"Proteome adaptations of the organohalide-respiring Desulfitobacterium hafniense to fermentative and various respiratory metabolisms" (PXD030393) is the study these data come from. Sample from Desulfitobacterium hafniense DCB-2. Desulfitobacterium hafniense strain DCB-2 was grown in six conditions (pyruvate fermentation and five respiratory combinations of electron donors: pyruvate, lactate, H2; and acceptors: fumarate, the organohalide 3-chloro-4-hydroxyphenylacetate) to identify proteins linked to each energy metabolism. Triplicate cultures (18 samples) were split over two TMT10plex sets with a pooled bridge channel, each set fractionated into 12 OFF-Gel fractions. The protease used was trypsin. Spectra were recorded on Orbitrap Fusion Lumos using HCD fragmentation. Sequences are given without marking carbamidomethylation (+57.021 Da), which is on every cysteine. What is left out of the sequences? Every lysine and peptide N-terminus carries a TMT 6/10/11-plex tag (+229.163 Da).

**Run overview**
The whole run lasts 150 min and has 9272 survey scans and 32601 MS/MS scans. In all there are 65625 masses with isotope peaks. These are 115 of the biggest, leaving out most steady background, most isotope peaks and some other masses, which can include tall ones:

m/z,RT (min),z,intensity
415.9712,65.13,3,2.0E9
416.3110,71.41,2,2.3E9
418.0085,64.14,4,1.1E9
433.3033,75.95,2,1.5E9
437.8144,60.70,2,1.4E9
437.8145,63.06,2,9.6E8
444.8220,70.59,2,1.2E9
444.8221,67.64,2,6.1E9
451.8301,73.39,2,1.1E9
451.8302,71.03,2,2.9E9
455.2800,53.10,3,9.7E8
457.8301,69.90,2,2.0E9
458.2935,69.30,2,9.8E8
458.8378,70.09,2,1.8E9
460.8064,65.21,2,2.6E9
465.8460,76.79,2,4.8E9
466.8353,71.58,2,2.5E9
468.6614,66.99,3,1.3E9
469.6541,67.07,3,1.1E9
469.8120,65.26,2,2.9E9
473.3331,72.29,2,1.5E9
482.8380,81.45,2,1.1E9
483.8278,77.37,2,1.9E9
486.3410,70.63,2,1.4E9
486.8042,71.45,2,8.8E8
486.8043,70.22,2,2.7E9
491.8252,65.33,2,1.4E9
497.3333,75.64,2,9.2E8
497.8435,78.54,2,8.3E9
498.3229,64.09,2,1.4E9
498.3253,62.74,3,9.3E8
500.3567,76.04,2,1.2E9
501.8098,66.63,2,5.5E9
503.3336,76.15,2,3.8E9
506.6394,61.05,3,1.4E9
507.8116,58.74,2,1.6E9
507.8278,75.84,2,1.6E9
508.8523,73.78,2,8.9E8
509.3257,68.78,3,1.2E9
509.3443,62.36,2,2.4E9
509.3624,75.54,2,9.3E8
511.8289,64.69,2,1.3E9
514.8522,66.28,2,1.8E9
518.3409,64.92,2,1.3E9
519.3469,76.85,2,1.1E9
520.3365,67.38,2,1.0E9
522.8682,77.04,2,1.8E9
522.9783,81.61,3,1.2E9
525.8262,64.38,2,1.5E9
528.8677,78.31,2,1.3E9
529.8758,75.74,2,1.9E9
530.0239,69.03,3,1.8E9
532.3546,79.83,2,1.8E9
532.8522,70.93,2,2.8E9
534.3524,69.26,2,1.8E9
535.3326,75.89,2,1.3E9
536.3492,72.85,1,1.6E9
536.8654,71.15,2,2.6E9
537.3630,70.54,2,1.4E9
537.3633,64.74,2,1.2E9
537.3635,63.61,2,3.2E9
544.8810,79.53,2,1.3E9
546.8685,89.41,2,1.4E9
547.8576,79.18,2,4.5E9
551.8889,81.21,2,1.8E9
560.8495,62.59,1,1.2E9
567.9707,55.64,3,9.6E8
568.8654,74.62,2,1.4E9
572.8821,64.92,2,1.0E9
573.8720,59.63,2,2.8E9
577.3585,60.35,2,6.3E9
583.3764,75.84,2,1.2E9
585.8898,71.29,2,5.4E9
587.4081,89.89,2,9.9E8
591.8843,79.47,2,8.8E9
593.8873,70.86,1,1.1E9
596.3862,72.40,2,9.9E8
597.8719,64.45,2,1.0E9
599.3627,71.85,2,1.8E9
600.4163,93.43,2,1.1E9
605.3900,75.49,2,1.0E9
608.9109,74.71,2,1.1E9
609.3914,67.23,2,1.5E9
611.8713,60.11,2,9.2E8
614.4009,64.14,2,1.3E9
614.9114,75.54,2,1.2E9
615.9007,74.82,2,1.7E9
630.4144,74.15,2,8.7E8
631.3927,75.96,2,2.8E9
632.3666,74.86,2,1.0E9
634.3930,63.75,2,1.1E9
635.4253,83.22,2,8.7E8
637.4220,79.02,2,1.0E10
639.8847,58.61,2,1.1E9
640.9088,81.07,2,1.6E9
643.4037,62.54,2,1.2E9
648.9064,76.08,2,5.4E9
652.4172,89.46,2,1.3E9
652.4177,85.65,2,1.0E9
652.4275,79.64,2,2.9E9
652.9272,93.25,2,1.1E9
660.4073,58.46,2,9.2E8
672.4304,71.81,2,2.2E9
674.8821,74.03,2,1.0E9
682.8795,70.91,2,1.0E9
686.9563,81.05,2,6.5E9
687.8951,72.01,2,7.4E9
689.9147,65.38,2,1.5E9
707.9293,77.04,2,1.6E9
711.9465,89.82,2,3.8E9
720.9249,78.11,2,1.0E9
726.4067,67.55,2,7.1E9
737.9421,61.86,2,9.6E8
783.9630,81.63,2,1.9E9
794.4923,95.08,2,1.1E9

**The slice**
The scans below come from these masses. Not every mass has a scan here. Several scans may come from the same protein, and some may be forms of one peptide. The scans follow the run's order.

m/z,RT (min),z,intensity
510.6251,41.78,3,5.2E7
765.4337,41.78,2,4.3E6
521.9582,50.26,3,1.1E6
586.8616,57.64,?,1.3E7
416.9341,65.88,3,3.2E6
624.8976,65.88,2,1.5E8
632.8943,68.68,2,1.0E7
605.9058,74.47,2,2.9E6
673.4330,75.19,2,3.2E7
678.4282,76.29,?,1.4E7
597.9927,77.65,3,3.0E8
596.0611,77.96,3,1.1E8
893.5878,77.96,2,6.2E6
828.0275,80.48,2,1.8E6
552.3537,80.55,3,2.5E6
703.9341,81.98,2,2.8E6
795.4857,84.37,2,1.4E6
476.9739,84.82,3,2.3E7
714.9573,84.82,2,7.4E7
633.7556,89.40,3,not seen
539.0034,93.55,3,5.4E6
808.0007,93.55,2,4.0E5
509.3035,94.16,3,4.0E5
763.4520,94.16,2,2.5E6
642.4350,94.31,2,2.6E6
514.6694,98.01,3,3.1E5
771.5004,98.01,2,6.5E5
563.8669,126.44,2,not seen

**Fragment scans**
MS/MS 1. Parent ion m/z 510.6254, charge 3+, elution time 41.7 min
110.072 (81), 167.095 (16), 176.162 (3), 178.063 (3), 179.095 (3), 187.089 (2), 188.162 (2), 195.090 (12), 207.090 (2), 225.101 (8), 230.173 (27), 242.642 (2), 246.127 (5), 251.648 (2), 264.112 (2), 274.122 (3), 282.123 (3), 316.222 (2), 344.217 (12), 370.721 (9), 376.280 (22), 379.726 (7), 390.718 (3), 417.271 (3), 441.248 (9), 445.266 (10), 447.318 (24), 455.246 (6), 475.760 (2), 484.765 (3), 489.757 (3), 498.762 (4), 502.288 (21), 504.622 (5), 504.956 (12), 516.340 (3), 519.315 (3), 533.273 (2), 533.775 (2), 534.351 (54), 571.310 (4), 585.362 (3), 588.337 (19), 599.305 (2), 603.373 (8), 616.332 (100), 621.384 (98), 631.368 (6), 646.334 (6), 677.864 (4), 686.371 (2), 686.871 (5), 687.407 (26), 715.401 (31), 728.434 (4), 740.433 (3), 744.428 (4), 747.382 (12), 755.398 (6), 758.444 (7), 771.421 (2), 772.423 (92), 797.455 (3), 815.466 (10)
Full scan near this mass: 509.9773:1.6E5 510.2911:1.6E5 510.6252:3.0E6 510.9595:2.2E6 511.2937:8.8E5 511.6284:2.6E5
Labelled peaks: {"110.07": "H immonium", "167.10": "GH-CO internal", "195.09": "GH internal", "207.09": "HS-H2O internal", "225.10": "HS internal", "230.17": "tag ion", "264.11": "GHS-H2O internal", "282.12": "GHS internal", "316.22": "a1", "344.22": "b1", "370.72": "y5-H2O²⁺", "376.28": "y1", "379.73": "y5²⁺", "417.27": "a2", "445.27": "b2", "447.32": "y2", "455.25": "b7²⁺", "489.76": "b8-H2O²⁺", "498.76": "b8²⁺", "502.29": "b3", "504.62": "precursor-H2O³⁺", "516.34": "y3-H2O", "533.27": "b9-H2O²⁺", "533.78": "b9-H2O²⁺ 13C", "534.35": "y3", "588.34": "a4", "599.31": "b4-NH3", "603.37": "y4-H2O", "616.33": "b4", "621.38": "y4", "687.41": "a5", "715.40": "b5", "740.43": "y5-H2O", "744.43": "a6", "755.40": "b6-NH3", "758.44": "y5", "772.42": "b6", "797.46": "y6-H2O", "815.47": "y6"}
What it could be:
* NTGNVGHSSAK (prob. 0.99)

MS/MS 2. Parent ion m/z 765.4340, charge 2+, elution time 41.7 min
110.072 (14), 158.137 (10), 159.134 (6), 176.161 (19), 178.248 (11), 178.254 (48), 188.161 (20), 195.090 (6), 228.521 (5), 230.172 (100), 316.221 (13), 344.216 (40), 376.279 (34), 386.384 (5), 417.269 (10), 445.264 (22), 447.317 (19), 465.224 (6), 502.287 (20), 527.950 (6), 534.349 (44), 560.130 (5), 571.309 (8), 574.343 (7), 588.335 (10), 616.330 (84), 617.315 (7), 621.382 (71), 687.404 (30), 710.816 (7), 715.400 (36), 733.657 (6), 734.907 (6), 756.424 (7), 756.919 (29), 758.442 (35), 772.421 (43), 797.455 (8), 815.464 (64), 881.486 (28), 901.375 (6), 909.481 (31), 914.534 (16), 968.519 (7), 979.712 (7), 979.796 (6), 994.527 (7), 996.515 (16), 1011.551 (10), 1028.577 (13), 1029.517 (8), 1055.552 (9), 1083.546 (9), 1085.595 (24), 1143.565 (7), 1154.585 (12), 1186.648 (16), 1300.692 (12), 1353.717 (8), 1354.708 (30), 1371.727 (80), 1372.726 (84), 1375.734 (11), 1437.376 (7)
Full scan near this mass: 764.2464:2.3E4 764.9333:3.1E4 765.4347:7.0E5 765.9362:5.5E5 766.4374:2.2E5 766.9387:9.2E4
The same neutral mass as scan 1, in a different charge state and at about the same time. The peaks in common include that scan's b5, b6, y1, y2, y3, y4, y5 and y6.
Labelled peaks: {"110.07": "H immonium", "195.09": "GH internal", "230.17": "tag ion", "316.22": "a1", "344.22": "b1", "376.28": "y1", "417.27": "a2", "445.26": "b2", "447.32": "y2", "502.29": "b3", "534.35": "y3", "588.34": "a4", "616.33": "b4", "621.38": "y4", "687.40": "a5", "715.40": "b5", "756.42": "precursor-H2O²⁺", "756.92": "precursor-NH3²⁺", "758.44": "y5", "772.42": "b6", "797.46": "y6-H2O", "815.46": "y6", "881.49": "a7", "909.48": "b7", "914.53": "y7", "968.52": "a8", "996.52": "b8", "1011.55": "y8-NH3", "1028.58": "y8", "1055.55": "a9", "1083.55": "b9", "1085.60": "y9", "1154.59": "b10", "1186.65": "y10"}
What it could be:
* NTGNVGHSSAK (prob. 0.99)

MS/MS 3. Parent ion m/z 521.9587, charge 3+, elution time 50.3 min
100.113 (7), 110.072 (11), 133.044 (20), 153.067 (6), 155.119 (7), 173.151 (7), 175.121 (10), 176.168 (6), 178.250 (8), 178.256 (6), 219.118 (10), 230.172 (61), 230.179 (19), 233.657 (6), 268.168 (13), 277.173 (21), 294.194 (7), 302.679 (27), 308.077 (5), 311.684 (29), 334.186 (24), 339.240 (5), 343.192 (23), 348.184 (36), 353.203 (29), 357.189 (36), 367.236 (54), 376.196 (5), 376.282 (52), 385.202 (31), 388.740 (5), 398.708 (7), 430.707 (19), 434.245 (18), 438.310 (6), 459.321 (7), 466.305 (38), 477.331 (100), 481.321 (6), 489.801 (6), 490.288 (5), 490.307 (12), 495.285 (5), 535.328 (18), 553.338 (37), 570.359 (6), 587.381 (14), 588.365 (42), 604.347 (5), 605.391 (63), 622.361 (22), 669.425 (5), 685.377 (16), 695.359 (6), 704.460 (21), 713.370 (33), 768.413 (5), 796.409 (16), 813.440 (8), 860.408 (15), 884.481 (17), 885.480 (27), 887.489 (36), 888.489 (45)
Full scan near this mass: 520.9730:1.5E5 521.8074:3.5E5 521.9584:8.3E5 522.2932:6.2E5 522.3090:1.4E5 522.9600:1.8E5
Labelled peaks: {"110.07": "H immonium", "133.04": "C(cam) immonium", "230.17": "tag ion", "233.66": "b2²⁺", "268.17": "b3-H2O²⁺", "277.17": "b3²⁺", "294.19": "y3-H2O²⁺", "308.08": "CM[Oxidation] internal", "339.24": "a1", "348.18": "b4-H2O²⁺", "357.19": "b4²⁺", "367.24": "b1", "376.28": "y1", "430.71": "b5²⁺", "438.31": "a2", "459.32": "y2-H2O", "466.31": "b2", "477.33": "y2", "535.33": "b3-H2O", "553.34": "b3", "587.38": "y3-H2O", "588.37": "y3-NH3", "605.39": "y3", "685.38": "a4", "695.36": "b4-H2O", "704.46": "y4", "713.37": "b4", "796.41": "b5-CH4SO", "860.41": "b5"}
What it could be:
* HVSCM[Oxidation]VQTK (prob. 0.99)

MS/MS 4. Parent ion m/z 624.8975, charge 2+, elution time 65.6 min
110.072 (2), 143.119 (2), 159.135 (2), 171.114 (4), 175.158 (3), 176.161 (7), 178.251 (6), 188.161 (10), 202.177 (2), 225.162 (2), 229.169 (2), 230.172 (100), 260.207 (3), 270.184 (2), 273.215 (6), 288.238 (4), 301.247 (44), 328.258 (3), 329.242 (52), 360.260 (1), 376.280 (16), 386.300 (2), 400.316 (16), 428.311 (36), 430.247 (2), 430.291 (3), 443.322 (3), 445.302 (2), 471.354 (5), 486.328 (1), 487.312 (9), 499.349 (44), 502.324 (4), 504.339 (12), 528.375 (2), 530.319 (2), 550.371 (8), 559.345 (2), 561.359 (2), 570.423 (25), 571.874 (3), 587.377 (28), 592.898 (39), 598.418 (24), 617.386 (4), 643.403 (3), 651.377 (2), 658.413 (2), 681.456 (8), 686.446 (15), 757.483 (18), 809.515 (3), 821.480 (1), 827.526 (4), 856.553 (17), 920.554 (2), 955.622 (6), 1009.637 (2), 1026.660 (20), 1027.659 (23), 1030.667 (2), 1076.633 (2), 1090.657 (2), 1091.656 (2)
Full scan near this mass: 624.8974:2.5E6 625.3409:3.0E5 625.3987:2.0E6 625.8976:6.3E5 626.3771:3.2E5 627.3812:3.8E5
Labelled peaks: {"230.17": "tag ion", "270.18": "VAV internal", "301.25": "a1", "329.24": "b1", "376.28": "y1", "400.32": "a2", "428.31": "b2", "471.35": "a3", "486.33": "y2-H2O", "487.31": "y2-NH3", "499.35": "b3", "504.34": "y2", "570.42": "a4", "587.38": "y3-CH4SO", "592.90": "precursor-CH4SO²⁺", "598.42": "b4", "651.38": "y3", "681.46": "b5-CH4SO", "686.45": "y4-CH4SO", "757.48": "y5-CH4SO", "809.52": "b6-CH4SO", "821.48": "y5", "856.55": "y6-CH4SO", "920.55": "y6"}
What it could be:
* VVAVM[Oxidation]QK (prob. 0.99)

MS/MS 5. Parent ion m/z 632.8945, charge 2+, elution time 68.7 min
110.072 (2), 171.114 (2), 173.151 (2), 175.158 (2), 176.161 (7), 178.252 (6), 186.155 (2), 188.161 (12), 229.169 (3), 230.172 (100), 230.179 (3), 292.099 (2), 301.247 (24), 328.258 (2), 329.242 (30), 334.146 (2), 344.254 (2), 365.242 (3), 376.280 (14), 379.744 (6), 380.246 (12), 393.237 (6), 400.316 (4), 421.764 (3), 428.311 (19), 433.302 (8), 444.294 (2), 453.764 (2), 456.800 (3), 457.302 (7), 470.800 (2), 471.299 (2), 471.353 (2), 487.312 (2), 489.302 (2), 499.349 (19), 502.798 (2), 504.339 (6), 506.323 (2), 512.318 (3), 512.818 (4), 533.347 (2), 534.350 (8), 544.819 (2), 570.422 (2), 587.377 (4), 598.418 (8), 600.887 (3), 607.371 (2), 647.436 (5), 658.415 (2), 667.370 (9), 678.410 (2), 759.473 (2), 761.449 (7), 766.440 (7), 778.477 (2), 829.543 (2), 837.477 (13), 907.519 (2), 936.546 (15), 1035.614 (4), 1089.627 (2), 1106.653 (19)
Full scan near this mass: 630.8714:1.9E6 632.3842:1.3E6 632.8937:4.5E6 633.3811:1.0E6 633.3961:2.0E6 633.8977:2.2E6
Against scan 4, the neutral mass is about 15.99 Da heavier. Shared peaks include that scan's b1, b2, b3, b4, y1 and y2. Shifted by that mass: that scan's y3 to 667.37, y5 to 837.48, y6 to 936.55.
Labelled peaks: {"230.17": "tag ion", "301.25": "a1", "329.24": "b1", "334.15": "AVM[Dioxidation] internal", "376.28": "y1", "400.32": "a2", "428.31": "b2", "471.35": "a3", "487.31": "y2-NH3", "499.35": "b3", "504.34": "y2", "570.42": "a4", "598.42": "b4", "667.37": "y3", "761.45": "b5", "766.44": "y4", "837.48": "y5", "936.55": "y6"}
What it could be:
* VVAVM[Dioxidation]QK (prob. 0.90)

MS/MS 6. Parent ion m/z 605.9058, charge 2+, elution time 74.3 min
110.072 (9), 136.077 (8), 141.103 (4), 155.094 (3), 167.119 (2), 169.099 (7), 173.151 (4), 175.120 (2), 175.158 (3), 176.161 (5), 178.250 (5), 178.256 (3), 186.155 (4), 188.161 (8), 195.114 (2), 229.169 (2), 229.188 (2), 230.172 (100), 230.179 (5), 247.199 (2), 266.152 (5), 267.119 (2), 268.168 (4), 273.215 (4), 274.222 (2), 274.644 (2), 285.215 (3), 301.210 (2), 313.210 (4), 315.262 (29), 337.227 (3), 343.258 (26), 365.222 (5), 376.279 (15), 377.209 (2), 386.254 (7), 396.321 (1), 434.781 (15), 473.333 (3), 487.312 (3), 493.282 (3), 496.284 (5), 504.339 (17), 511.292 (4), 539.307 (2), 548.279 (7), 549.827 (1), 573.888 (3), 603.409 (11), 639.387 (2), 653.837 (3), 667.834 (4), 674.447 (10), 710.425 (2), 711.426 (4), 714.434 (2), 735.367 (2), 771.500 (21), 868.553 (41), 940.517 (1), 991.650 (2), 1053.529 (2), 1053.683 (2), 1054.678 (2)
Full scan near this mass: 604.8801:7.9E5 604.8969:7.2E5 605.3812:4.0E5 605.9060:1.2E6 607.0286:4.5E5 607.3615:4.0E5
Labelled peaks: {"141.10": "PA-CO internal", "167.12": "PP-CO internal", "169.10": "PA internal", "195.11": "PP internal", "230.17": "tag ion", "266.15": "PPA internal", "268.17": "PAV internal", "315.26": "a1", "343.26": "b1", "365.22": "PPAV internal", "376.28": "y1", "386.25": "y5²⁺", "434.78": "y6²⁺", "487.31": "y2-NH3", "493.28": "PPAVQ internal", "504.34": "y2", "603.41": "y3", "674.45": "y4", "771.50": "y5", "868.55": "y6"}
What it could be:
* LPPAVQK (prob. 0.99)

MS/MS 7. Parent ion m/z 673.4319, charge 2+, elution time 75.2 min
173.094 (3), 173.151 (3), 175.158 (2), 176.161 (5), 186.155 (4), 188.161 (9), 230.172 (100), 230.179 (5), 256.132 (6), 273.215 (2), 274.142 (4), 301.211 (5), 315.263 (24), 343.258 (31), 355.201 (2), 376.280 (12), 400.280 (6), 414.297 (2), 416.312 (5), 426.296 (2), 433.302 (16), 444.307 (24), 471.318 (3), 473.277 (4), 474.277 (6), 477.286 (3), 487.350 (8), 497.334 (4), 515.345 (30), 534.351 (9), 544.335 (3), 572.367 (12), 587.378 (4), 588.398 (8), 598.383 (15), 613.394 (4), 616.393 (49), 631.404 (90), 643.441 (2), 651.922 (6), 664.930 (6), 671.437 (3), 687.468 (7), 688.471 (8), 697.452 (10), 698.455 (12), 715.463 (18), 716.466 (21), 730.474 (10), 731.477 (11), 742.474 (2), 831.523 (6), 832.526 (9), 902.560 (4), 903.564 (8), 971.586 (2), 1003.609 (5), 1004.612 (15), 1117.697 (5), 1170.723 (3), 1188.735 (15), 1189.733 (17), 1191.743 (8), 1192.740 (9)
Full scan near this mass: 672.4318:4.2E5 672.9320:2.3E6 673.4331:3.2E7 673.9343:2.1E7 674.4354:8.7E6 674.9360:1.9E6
Labelled peaks: {"173.09": "TA internal", "230.17": "tag ion", "256.13": "PTG internal", "274.14": "TAT internal", "315.26": "a1", "343.26": "b1", "355.20": "VPTG internal", "376.28": "y1", "416.31": "a2", "426.30": "b2-H2O", "433.30": "y2", "444.31": "b2", "487.35": "a3", "497.33": "b3-H2O", "515.35": "b3", "534.35": "y3", "588.40": "a4", "598.38": "b4-H2O", "613.39": "y4-H2O", "616.39": "b4", "631.40": "y4", "687.47": "a5", "697.45": "b5-H2O", "715.46": "b5", "730.47": "y5", "831.52": "y6", "902.56": "y7", "1003.61": "y8"}
What it could be:
* LTATVPTGK (prob. 0.99)

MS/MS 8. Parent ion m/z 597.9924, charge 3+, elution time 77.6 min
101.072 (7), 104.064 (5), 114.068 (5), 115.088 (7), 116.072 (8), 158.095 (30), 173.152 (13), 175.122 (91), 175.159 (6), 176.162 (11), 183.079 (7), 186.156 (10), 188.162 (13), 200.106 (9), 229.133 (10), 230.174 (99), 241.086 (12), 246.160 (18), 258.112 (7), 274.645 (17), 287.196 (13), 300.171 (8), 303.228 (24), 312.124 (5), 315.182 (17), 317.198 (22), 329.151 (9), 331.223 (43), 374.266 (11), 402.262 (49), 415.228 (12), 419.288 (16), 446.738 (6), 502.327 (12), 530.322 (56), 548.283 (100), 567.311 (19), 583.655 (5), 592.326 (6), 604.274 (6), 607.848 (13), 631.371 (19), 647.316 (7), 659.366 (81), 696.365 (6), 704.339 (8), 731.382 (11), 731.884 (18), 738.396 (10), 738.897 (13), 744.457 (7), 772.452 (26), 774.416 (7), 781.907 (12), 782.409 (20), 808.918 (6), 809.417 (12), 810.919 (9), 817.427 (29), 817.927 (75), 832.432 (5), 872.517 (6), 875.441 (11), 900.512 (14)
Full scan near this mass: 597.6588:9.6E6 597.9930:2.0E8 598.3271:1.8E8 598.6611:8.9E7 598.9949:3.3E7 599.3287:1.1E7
Labelled peaks: nothing assigned
What it could be: unidentified

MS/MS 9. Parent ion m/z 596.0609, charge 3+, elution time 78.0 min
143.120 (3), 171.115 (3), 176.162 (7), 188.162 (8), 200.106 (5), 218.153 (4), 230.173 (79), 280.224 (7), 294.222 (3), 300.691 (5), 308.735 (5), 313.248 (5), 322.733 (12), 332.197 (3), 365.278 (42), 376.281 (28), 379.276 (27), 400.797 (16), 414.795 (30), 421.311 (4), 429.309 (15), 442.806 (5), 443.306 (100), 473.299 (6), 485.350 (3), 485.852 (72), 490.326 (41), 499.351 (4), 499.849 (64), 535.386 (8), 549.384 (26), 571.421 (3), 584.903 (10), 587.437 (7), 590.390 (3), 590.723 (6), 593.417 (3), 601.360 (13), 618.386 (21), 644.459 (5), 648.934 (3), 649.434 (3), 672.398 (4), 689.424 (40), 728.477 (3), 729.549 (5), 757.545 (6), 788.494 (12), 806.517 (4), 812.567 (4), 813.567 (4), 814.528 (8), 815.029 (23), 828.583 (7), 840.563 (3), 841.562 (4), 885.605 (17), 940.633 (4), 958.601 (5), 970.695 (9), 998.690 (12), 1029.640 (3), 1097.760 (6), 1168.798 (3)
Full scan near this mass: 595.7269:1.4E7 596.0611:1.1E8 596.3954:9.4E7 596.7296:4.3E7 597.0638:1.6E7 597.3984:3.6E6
Labelled peaks: {"143.12": "GL-CO internal", "171.12": "GL internal", "200.11": "AQ internal", "230.17": "tag ion", "294.22": "b1²⁺", "322.73": "b2²⁺", "376.28": "y1", "379.28": "b3²⁺", "414.80": "b4²⁺", "443.31": "b5²⁺", "473.30": "y2-NH3", "490.33": "y2", "499.85": "b6²⁺", "549.38": "b7²⁺", "584.90": "b8²⁺", "587.44": "b1", "590.39": "precursor-NH3³⁺", "590.72": "precursor-NH3³⁺ 13C", "601.36": "y3-NH3", "618.39": "y3", "644.46": "b2", "648.93": "b9²⁺", "649.43": "b9²⁺ 13C", "672.40": "y4-NH3", "689.42": "y4", "729.55": "a3", "757.55": "b3", "788.49": "y5", "828.58": "b4", "885.61": "b5", "958.60": "y7", "970.70": "a6", "998.69": "b6", "1029.64": "y8", "1097.76": "b7", "1168.80": "b8"}
What it could be:
* KGLAGLVAQNK (prob. 0.99)

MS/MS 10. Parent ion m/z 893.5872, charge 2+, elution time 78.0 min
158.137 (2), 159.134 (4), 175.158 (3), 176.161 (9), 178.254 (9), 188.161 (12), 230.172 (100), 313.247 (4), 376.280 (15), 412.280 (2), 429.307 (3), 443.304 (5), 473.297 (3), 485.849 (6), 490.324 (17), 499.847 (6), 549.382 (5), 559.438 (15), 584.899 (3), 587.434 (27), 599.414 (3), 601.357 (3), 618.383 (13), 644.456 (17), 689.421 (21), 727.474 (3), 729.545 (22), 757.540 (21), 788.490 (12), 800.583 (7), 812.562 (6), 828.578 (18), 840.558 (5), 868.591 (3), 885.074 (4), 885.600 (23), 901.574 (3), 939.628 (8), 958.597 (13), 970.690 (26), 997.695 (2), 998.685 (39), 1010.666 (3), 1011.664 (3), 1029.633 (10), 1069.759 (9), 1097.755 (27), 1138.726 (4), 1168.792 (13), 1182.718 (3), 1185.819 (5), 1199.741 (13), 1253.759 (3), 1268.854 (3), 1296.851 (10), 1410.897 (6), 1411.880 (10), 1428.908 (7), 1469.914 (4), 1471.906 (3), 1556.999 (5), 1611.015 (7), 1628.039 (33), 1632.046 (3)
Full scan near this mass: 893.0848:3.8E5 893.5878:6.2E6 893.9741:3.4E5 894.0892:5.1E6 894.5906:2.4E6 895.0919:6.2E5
Same neutral mass as scan 9, at another charge and at about the same time. Shared peaks include that scan's b8²⁺, y1, y2, y3, y4, y5, y7 and y8.
Labelled peaks: {"230.17": "tag ion", "376.28": "y1", "443.30": "b5²⁺", "473.30": "y2-NH3", "490.32": "y2", "499.85": "b6²⁺", "549.38": "b7²⁺", "559.44": "a1", "584.90": "b8²⁺", "587.43": "b1", "601.36": "y3-NH3", "618.38": "y3", "644.46": "b2", "689.42": "y4", "729.55": "a3", "757.54": "b3", "788.49": "y5", "800.58": "a4", "828.58": "b4", "885.07": "precursor-NH3²⁺", "885.60": "b5", "901.57": "y6", "958.60": "y7", "970.69": "a6", "998.69": "b6", "1029.63": "y8", "1069.76": "a7", "1097.76": "b7", "1168.79": "b8", "1182.72": "y10-NH3", "1199.74": "y10", "1268.85": "a9", "1296.85": "b9", "1410.90": "b10"}
What it could be:
* KGLAGLVAQNK (prob. 0.99)

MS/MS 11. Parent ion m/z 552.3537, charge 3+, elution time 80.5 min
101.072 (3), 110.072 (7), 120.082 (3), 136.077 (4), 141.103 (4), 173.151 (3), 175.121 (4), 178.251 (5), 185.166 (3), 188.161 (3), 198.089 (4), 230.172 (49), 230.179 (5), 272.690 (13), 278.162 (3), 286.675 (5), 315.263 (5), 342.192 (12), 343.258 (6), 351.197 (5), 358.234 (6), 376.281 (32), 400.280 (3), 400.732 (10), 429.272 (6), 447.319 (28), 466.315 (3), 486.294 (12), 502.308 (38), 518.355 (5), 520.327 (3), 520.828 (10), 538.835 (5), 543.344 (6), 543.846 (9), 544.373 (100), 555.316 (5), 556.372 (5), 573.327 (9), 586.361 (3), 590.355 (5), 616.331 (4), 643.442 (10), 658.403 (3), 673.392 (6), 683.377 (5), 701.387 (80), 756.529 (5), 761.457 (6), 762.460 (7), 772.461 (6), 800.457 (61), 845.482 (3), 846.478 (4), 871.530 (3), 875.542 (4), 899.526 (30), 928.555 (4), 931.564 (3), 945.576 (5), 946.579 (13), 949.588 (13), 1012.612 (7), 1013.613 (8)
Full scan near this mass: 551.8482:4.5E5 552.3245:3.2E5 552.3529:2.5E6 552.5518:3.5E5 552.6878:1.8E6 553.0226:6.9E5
Labelled peaks: {"101.07": "Q immonium", "230.17": "tag ion", "272.69": "y3²⁺", "358.23": "b1", "376.28": "y1", "429.27": "b2", "447.32": "y2", "486.29": "b3", "544.37": "y3", "555.32": "b4-H2O", "573.33": "b4", "643.44": "y4", "673.39": "a5", "683.38": "b5-H2O", "701.39": "b5", "756.53": "y5", "772.46": "a6", "800.46": "b6", "871.53": "a7", "899.53": "b7", "1012.61": "b8", "1013.61": "b8 13C"}
What it could be:
* QAGSQVVLVPAK (prob. 0.99)

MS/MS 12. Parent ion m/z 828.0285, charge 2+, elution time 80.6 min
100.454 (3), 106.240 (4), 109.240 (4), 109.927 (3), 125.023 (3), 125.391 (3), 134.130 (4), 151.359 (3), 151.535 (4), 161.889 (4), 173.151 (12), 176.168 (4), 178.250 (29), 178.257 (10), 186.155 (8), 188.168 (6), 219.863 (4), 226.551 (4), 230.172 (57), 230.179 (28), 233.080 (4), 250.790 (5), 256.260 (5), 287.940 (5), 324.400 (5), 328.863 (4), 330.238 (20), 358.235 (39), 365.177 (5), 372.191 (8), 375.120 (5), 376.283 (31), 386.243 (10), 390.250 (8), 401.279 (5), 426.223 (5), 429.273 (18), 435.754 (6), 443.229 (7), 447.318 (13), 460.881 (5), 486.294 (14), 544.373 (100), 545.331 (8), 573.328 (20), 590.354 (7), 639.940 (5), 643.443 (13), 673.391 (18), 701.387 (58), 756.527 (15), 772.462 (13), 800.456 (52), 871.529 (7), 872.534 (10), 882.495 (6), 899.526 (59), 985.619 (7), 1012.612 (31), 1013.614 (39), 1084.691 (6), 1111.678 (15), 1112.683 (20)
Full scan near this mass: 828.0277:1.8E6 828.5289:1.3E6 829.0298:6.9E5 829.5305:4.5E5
Same neutral mass as scan 11, at another charge and at about the same time. Recurring here: scan 11's b6, b7, b8, y1, y2, y3, y4 and y5.
Labelled peaks: {"230.17": "tag ion", "330.24": "a1", "358.24": "b1", "372.19": "GSQV internal", "376.28": "y1", "401.28": "a2", "429.27": "b2", "447.32": "y2", "486.29": "b3", "544.37": "y3", "545.33": "a4", "573.33": "b4", "643.44": "y4", "673.39": "a5", "701.39": "b5", "756.53": "y5", "772.46": "a6", "800.46": "b6", "871.53": "a7", "882.50": "b7-NH3", "899.53": "b7", "1012.61": "b8", "1013.61": "b8 13C", "1111.68": "b9", "1112.68": "b9 13C"}
What it could be:
* QAGSQVVLVPAK (prob. 0.99)

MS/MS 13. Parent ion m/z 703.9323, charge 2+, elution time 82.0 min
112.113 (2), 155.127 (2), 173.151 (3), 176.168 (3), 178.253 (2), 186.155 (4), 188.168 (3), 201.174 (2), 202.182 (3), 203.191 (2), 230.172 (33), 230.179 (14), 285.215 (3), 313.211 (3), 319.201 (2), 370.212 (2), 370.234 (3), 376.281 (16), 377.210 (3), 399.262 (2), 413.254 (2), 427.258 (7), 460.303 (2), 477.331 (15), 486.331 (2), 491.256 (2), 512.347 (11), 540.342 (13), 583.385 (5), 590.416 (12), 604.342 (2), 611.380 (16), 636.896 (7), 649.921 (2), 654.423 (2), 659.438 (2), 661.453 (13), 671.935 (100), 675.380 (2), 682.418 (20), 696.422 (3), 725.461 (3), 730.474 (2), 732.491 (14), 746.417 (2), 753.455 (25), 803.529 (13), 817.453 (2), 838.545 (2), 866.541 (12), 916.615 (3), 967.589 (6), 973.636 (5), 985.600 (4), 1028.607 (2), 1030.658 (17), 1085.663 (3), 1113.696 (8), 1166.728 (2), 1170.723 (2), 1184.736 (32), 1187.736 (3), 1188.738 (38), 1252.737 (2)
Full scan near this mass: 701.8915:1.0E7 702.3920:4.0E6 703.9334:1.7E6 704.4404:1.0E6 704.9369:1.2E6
Labelled peaks: {"230.17": "tag ion", "370.23": "b2-CH4SO", "376.28": "y1", "377.21": "b1", "427.26": "b3-CH4SO", "460.30": "y2-NH3", "477.33": "y2", "491.26": "b3", "540.34": "b4-CH4SO", "590.42": "y3", "604.34": "b4", "611.38": "b5-CH4SO", "661.45": "y4", "671.94": "precursor-CH4SO²⁺", "675.38": "b5", "682.42": "b6-CH4SO", "732.49": "y5", "746.42": "b6", "753.46": "b7-CH4SO", "803.53": "y6", "817.45": "b7", "866.54": "b8-CH4SO", "916.62": "y7", "967.59": "b9-CH4SO", "973.64": "y8", "1030.66": "y9"}
What it could be:
* M[Oxidation]GGLAAALTK (prob. 0.99)

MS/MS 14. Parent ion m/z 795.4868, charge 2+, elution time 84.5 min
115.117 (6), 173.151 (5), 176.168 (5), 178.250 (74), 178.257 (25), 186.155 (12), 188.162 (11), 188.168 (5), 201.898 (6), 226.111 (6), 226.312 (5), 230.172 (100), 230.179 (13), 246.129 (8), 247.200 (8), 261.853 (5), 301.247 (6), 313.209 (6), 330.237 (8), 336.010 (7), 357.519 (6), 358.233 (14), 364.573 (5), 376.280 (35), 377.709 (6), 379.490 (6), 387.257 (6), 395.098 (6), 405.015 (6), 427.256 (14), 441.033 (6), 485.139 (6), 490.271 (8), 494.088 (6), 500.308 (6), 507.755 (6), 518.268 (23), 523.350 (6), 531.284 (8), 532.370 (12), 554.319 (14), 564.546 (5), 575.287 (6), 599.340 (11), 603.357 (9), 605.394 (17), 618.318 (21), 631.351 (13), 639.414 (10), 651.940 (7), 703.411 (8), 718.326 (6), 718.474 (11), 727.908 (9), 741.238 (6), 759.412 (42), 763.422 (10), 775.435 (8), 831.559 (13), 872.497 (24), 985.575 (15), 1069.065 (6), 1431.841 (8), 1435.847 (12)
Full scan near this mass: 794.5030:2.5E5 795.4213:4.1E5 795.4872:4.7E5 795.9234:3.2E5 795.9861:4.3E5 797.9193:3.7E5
Labelled peaks: {"230.17": "tag ion", "330.24": "a1", "358.23": "b1", "376.28": "y1", "490.27": "a2", "518.27": "b2", "603.36": "a3", "605.39": "y3", "631.35": "b3", "718.47": "y4", "759.41": "b4", "831.56": "y5", "872.50": "b5", "985.58": "b6"}
What it could be:
* QCIQILTQK (prob. 0.99)

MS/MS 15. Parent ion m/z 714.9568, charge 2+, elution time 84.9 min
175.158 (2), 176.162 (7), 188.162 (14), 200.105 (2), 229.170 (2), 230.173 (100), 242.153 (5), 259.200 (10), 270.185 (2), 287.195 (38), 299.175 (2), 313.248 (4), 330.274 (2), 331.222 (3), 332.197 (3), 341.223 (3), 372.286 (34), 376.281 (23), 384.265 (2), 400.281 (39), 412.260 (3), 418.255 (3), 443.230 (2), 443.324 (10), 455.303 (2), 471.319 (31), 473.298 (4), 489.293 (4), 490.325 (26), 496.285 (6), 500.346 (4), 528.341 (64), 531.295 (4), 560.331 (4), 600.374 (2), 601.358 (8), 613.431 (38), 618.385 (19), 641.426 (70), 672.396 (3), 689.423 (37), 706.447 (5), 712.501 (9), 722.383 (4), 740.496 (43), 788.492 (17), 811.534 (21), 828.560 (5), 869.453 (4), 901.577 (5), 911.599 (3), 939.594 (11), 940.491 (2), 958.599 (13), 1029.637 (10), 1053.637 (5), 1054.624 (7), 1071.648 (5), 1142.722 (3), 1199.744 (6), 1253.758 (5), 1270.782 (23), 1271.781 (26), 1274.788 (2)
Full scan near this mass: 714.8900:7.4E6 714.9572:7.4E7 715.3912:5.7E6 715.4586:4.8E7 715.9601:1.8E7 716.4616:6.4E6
Compared with scan 10, the neutral mass is about 357.26 Da lighter. Recurring here: scan 10's y1, y2, y3, y4, y5, y6, y7 and y8. Shifted by that mass: that scan's b2 to 287.20 (b1 here), b3 to 400.28 (b2 here), b4 to 471.32 (b3 here), b5 to 528.34 (b4 here), b6 to 641.43 (b5 here).
Labelled peaks: {"200.11": "AQ internal", "230.17": "tag ion", "242.15": "LAG internal", "259.20": "a1", "270.19": "GLV internal", "287.20": "b1", "299.18": "VAQ internal", "341.22": "AGLV internal", "372.29": "a2", "376.28": "y1", "400.28": "b2", "412.26": "LVAQ internal", "443.32": "a3", "471.32": "b3", "473.30": "y2-NH3", "490.33": "y2", "500.35": "a4", "528.34": "b4", "600.37": "y3-H2O", "601.36": "y3-NH3", "613.43": "a5", "618.39": "y3", "641.43": "b5", "672.40": "y4-NH3", "689.42": "y4", "706.45": "precursor-NH3²⁺", "712.50": "a6", "740.50": "b6", "788.49": "y5", "811.53": "b7", "901.58": "y6", "911.60": "a8", "939.59": "b8", "958.60": "y7", "1029.64": "y8", "1053.64": "b9", "1142.72": "y9"}
What it could be:
* GLAGLVAQNK (prob. 0.99)

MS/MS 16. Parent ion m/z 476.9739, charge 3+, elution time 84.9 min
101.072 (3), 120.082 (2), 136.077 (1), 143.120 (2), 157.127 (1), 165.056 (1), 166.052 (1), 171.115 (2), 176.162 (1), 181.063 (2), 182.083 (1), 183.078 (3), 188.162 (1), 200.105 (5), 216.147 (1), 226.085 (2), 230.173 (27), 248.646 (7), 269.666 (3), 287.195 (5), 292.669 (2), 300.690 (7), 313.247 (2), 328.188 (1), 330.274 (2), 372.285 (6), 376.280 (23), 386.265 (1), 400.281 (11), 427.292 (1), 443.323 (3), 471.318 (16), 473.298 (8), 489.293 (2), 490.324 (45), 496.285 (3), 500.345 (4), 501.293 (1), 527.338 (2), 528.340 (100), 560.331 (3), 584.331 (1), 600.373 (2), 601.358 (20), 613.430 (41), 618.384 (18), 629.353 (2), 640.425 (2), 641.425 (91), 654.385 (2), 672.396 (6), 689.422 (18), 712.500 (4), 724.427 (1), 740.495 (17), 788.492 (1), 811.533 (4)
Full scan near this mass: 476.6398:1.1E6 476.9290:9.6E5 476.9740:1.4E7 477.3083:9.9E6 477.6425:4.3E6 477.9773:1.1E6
The same neutral mass as scan 15, in a different charge state and at about the same time. The peaks in common include scan 15's b5, b6, b7, y1, y2, y3, y4 and y5.
Labelled peaks: {"101.07": "Q immonium", "143.12": "GL-CO internal", "171.12": "GL internal", "200.11": "AQ internal", "230.17": "tag ion", "287.20": "b1", "372.29": "a2", "376.28": "y1", "400.28": "b2", "443.32": "a3", "471.32": "b3", "473.30": "y2-NH3", "490.32": "y2", "500.35": "a4", "528.34": "b4", "600.37": "y3-H2O", "601.36": "y3-NH3", "613.43": "a5", "618.38": "y3", "641.43": "b5", "672.40": "y4-NH3", "689.42": "y4", "712.50": "a6", "740.50": "b6", "788.49": "y5", "811.53": "b7"}
What it could be:
* GLAGLVAQNK (prob. 0.99)

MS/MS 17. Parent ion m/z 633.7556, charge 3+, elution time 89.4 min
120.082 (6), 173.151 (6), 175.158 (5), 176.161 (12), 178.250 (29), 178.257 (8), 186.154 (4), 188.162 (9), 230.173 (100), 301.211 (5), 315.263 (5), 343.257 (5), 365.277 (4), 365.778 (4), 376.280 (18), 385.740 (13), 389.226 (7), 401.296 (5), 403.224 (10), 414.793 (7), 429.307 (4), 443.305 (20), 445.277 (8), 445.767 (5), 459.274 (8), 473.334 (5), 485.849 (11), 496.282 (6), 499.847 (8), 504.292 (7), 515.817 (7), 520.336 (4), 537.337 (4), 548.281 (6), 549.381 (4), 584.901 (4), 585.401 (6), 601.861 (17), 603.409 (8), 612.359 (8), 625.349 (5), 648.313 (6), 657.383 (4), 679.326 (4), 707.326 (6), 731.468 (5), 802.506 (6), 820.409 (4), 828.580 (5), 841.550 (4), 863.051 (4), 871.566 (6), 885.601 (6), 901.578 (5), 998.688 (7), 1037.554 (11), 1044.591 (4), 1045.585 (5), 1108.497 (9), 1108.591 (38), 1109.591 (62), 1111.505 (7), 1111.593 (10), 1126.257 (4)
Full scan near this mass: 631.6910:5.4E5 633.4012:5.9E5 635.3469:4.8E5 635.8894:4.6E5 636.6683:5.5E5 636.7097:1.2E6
Relative to scan 9, this peptide measures about 113.08 Da heavier. Shared peaks include scan 9's b4, b4²⁺, b5, b5²⁺, b6, b6²⁺, b7²⁺ and b8²⁺. Shifted by that mass: scan 9's y2 to 603.41 (y3 here), y3 to 731.47 (y4 here), y4 to 802.51 (y5 here), y5 to 901.58 (y6 here).
Labelled peaks: {"230.17": "tag ion", "414.79": "b4²⁺", "443.31": "b5²⁺", "499.85": "b6²⁺", "549.38": "b7²⁺", "584.90": "b8²⁺", "585.40": "y3-H2O", "603.41": "y3", "731.47": "y4", "802.51": "y5", "828.58": "b4", "885.60": "b5", "901.58": "y6", "998.69": "b6"}
What it could be:
* KGLAGLVAQNKL (prob. 0.90)

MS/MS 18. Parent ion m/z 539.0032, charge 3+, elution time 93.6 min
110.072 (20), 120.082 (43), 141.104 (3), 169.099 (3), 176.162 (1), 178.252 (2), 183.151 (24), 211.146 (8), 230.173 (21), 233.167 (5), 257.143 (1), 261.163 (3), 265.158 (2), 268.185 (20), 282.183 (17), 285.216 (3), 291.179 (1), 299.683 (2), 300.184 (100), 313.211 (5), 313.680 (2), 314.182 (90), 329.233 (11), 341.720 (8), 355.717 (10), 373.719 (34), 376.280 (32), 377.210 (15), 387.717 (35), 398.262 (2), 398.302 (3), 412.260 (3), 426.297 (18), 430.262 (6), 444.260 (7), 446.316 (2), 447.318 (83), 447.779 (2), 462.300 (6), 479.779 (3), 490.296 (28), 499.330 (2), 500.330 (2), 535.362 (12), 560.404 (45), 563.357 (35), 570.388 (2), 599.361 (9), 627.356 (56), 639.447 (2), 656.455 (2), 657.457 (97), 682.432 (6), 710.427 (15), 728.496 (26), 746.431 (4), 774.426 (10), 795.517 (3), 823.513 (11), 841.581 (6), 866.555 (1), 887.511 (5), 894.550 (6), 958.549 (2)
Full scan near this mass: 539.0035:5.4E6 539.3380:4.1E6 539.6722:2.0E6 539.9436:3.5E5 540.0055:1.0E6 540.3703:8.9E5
Labelled peaks: {"110.07": "H immonium", "120.08": "F immonium", "141.10": "AP-CO internal", "169.10": "AP internal", "183.15": "PL-CO internal", "211.15": "PL internal", "230.17": "tag ion", "233.17": "FL-CO internal", "261.16": "FL internal", "282.18": "LAP internal", "314.18": "b3²⁺", "329.23": "y4²⁺", "376.28": "y1", "377.21": "b1", "387.72": "b4²⁺", "426.30": "b2-CH4SO", "444.26": "b5²⁺", "447.32": "y2", "462.30": "a2", "479.78": "b6²⁺", "490.30": "b2", "560.40": "y3", "563.36": "y8²⁺", "599.36": "a3", "627.36": "b3", "639.45": "y4-H2O", "657.46": "y4", "710.43": "b4-CH4SO", "728.50": "y5", "746.43": "a4", "774.43": "b4", "823.51": "b5-CH4SO", "841.58": "y6", "887.51": "b5", "894.55": "b6-CH4SO", "958.55": "b6"}
What it could be:
* M[Oxidation]LHFLAPLAK (prob. 0.99)

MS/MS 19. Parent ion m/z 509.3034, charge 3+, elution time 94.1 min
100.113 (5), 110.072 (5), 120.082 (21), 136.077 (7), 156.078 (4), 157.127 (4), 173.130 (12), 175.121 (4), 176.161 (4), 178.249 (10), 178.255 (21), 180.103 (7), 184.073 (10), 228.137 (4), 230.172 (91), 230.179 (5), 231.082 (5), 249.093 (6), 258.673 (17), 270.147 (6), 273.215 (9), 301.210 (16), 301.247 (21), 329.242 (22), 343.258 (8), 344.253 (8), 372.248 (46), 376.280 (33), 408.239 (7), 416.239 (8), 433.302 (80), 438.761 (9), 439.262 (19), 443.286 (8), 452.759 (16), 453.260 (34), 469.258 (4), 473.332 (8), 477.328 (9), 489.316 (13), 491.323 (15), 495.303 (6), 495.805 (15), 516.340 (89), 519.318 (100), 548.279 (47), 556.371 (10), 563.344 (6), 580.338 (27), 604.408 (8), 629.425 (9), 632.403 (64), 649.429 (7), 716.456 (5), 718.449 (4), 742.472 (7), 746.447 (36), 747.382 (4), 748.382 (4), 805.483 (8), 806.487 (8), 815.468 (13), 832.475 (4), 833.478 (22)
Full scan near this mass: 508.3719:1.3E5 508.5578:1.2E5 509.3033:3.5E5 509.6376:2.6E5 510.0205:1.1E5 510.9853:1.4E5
Labelled peaks: {"120.08": "F immonium", "228.14": "LN internal", "230.17": "tag ion", "273.22": "a1", "301.21": "b1", "344.25": "a2", "372.25": "b2", "376.28": "y1", "433.30": "y2", "491.32": "a3", "516.34": "y3-CH4SO", "519.32": "b3", "580.34": "y3", "604.41": "a4", "629.43": "y4-CH4SO", "632.40": "b4", "716.46": "y5-CH4SO", "718.45": "a5", "746.45": "b5", "805.48": "a6", "815.47": "b6-H2O", "833.48": "b6"}
What it could be:
* AAFLNSLM[Oxidation]GK (prob. 0.99)

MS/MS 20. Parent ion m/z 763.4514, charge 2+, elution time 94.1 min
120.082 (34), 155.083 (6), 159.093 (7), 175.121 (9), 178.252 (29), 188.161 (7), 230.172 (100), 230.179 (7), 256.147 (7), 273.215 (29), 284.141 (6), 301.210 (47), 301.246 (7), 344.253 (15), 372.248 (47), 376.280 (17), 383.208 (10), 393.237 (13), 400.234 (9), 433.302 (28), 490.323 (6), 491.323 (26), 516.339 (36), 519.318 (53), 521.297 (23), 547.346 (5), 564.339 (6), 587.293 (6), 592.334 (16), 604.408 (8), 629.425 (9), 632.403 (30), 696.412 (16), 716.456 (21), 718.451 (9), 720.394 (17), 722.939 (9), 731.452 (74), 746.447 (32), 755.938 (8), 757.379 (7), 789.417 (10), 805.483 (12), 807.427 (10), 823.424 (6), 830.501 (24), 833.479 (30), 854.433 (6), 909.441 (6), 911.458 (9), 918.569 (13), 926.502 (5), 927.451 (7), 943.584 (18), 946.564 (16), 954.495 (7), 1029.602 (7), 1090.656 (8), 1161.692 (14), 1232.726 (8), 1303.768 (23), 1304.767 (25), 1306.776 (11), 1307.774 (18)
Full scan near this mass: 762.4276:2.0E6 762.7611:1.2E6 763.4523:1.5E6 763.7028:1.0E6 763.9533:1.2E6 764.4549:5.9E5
The same neutral mass as scan 19, at another charge and at about the same time. The peaks in common include that scan's b1, b2, b3, b4, b5, b6, y1 and y2.
Labelled peaks: {"120.08": "F immonium", "230.17": "tag ion", "273.22": "a1", "301.21": "b1", "344.25": "a2", "372.25": "b2", "376.28": "y1", "433.30": "y2", "491.32": "a3", "516.34": "y3-CH4SO", "519.32": "b3", "604.41": "a4", "629.43": "y4-CH4SO", "632.40": "b4", "716.46": "y5-CH4SO", "718.45": "a5", "731.45": "precursor-CH4SO²⁺", "746.45": "b5", "805.48": "a6", "830.50": "y6-CH4SO", "833.48": "b6", "918.57": "a7", "943.58": "y7-CH4SO", "946.56": "b7", "1029.60": "b8-CH4SO", "1090.66": "y8-CH4SO", "1161.69": "y9-CH4SO"}
What it could be:
* AAFLNSLM[Oxidation]GK (prob. 0.99)

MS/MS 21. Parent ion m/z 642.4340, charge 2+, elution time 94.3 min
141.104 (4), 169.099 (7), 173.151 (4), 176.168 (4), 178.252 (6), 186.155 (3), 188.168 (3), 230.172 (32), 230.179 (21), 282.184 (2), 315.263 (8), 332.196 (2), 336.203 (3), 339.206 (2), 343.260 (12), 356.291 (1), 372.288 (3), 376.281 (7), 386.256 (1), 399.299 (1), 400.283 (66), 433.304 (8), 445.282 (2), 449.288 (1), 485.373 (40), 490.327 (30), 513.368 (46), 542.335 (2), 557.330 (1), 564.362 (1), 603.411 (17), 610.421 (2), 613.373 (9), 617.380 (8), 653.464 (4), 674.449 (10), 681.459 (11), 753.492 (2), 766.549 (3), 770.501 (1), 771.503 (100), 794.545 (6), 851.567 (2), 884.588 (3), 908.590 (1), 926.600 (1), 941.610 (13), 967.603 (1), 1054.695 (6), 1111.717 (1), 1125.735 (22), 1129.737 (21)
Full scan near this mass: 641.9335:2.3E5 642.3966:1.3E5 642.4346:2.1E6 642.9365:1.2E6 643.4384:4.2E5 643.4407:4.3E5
Labelled peaks: {"141.10": "PA-CO internal", "169.10": "PA internal", "230.17": "tag ion", "282.18": "IPA internal", "315.26": "a1", "339.21": "GIPA internal", "343.26": "b1", "372.29": "a2", "376.28": "y1", "386.26": "y6²⁺", "400.28": "b2", "433.30": "y2", "485.37": "a3", "490.33": "y3", "513.37": "b3", "603.41": "y4", "610.42": "b4", "653.46": "a5", "674.45": "y5", "681.46": "b5", "766.55": "a6", "771.50": "y6", "794.55": "b6", "851.57": "b7", "884.59": "y7", "908.59": "b8", "941.61": "y8"}
What it could be:
* LGIPAIGGK (prob. 0.99)

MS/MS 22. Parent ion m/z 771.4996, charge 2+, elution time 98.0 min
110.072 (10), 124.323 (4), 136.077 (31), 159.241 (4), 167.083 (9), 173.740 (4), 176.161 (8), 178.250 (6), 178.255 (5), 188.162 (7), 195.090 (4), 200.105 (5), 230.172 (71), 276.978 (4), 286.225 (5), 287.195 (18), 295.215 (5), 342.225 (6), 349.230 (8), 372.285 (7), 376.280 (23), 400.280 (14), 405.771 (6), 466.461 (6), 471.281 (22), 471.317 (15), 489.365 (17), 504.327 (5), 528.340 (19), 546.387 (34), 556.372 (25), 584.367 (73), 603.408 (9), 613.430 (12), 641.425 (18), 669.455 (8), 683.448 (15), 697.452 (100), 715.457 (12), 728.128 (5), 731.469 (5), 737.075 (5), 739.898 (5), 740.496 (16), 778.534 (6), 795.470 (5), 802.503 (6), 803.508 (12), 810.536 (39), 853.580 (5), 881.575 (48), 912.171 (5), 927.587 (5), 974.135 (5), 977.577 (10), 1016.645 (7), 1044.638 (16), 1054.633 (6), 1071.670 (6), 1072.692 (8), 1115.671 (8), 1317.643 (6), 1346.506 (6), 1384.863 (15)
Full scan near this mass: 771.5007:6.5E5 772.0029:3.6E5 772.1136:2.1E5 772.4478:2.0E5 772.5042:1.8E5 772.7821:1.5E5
Against scan 16, the neutral mass is about 113.08 Da heavier. The peaks in common include scan 16's b1, b2, b3, b4, b5 and b6. Moved by the same mass: that scan's y1 to 489.37 (y2 here), y2 to 603.41 (y3 here), y3 to 731.47 (y4 here), y4 to 802.50 (y5 here).
Labelled peaks: {"230.17": "tag ion", "287.20": "b1", "372.29": "a2", "400.28": "b2", "471.32": "b3", "489.37": "y2", "528.34": "b4", "603.41": "y3", "613.43": "a5", "641.43": "b5", "731.47": "y4", "740.50": "b6", "802.50": "y5"}
What it could be:
* GLAGLVAQNKL (prob. 0.99)

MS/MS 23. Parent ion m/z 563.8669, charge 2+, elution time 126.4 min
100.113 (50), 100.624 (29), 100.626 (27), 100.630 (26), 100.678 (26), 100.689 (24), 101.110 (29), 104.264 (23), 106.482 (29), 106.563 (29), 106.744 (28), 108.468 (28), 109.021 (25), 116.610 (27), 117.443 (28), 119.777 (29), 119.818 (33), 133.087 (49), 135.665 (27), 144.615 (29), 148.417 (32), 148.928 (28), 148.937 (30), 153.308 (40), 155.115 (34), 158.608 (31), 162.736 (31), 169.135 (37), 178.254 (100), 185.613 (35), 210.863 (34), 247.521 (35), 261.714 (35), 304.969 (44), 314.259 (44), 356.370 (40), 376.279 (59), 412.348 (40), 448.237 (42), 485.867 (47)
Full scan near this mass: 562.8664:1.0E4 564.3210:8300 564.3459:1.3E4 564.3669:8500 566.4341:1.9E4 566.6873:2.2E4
Labelled peaks: nothing assigned
What it could be: unknown

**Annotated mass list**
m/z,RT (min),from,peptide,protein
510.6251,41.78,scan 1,NTGNVGHSSAK,Methyl-accepting chemotaxis sensory transducer (B8FVW4)
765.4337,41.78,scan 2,NTGNVGHSSAK,Methyl-accepting chemotaxis sensory transducer (B8FVW4)
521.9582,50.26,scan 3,HVSCM[Oxidation]VQTK,Phosphoribosylformylglycinamidine synthase (B8FNZ8)
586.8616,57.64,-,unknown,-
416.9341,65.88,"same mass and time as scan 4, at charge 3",VVAVM[Oxidation]QK,Methyl-accepting chemotaxis sensory transducer (B8FVW4)
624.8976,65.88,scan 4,VVAVM[Oxidation]QK,Methyl-accepting chemotaxis sensory transducer (B8FVW4)
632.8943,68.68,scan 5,VVAVM[Dioxidation]QK,Methyl-accepting chemotaxis sensory transducer (B8FVW4)
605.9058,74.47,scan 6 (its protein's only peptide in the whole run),LPPAVQK,Uncharacterized protein (B8FYJ6) (rests on one peptide)
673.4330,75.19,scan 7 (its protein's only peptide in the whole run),LTATVPTGK,3-demethylubiquinone-9 3-methyltransferase (B8FPB4) (rests on one peptide)
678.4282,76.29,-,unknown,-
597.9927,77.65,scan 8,unknown,-
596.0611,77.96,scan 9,KGLAGLVAQNK,Methyl-accepting chemotaxis sensory transducer (B8FVW4)
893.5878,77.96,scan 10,KGLAGLVAQNK,Methyl-accepting chemotaxis sensory transducer (B8FVW4)
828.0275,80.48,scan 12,QAGSQVVLVPAK,Phosphoribosylformylglycinamidine synthase (B8FNZ8)
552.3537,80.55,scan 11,QAGSQVVLVPAK,Phosphoribosylformylglycinamidine synthase (B8FNZ8)
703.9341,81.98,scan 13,M[Oxidation]GGLAAALTK,Phosphoribosylformylglycinamidine synthase (B8FNZ8)
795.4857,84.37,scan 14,QCIQILTQK,Phosphoribosylformylglycinamidine synthase (B8FNZ8)
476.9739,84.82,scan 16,GLAGLVAQNK,Methyl-accepting chemotaxis sensory transducer (B8FVW4)
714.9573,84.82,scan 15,GLAGLVAQNK,Methyl-accepting chemotaxis sensory transducer (B8FVW4)
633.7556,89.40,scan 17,KGLAGLVAQNKL,Methyl-accepting chemotaxis sensory transducer (B8FVW4)
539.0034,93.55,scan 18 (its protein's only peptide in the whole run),M[Oxidation]LHFLAPLAK,Polyprenyl synthetase (B8G2N2) (rests on one peptide)
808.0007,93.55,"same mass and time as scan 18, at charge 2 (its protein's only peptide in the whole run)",M[Oxidation]LHFLAPLAK,Polyprenyl synthetase (B8G2N2) (rests on one peptide)
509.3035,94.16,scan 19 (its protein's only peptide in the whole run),AAFLNSLM[Oxidation]GK,Uncharacterized protein (B8FVV1) (rests on one peptide)
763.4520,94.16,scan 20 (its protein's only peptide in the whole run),AAFLNSLM[Oxidation]GK,Uncharacterized protein (B8FVV1) (rests on one peptide)
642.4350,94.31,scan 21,LGIPAIGGK,Phosphoribosylformylglycinamidine synthase (B8FNZ8)
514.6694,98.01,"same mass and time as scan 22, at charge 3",GLAGLVAQNKL,Methyl-accepting chemotaxis sensory transducer (B8FVW4)
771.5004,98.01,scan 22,GLAGLVAQNKL,Methyl-accepting chemotaxis sensory transducer (B8FVW4)
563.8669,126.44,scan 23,unknown,-

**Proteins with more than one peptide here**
- Scans 1, 2, 4, 5, 9, 10, 15, 16, 17 and 22: 6 peptides of Methyl-accepting chemotaxis sensory transducer (Dhaf_0686, B8FVW4). These scans cover residues 188-198, 311-317 and 414-425 of its 425 residues.
- Scans 3, 11, 12, 13, 14 and 21: 5 peptides of Phosphoribosylformylglycinamidine synthase (Dhaf_1471, B8FNZ8). These scans cover residues 104-112, 807-815, 851-862, 898-907 and 1159-1167 of its 1284 residues.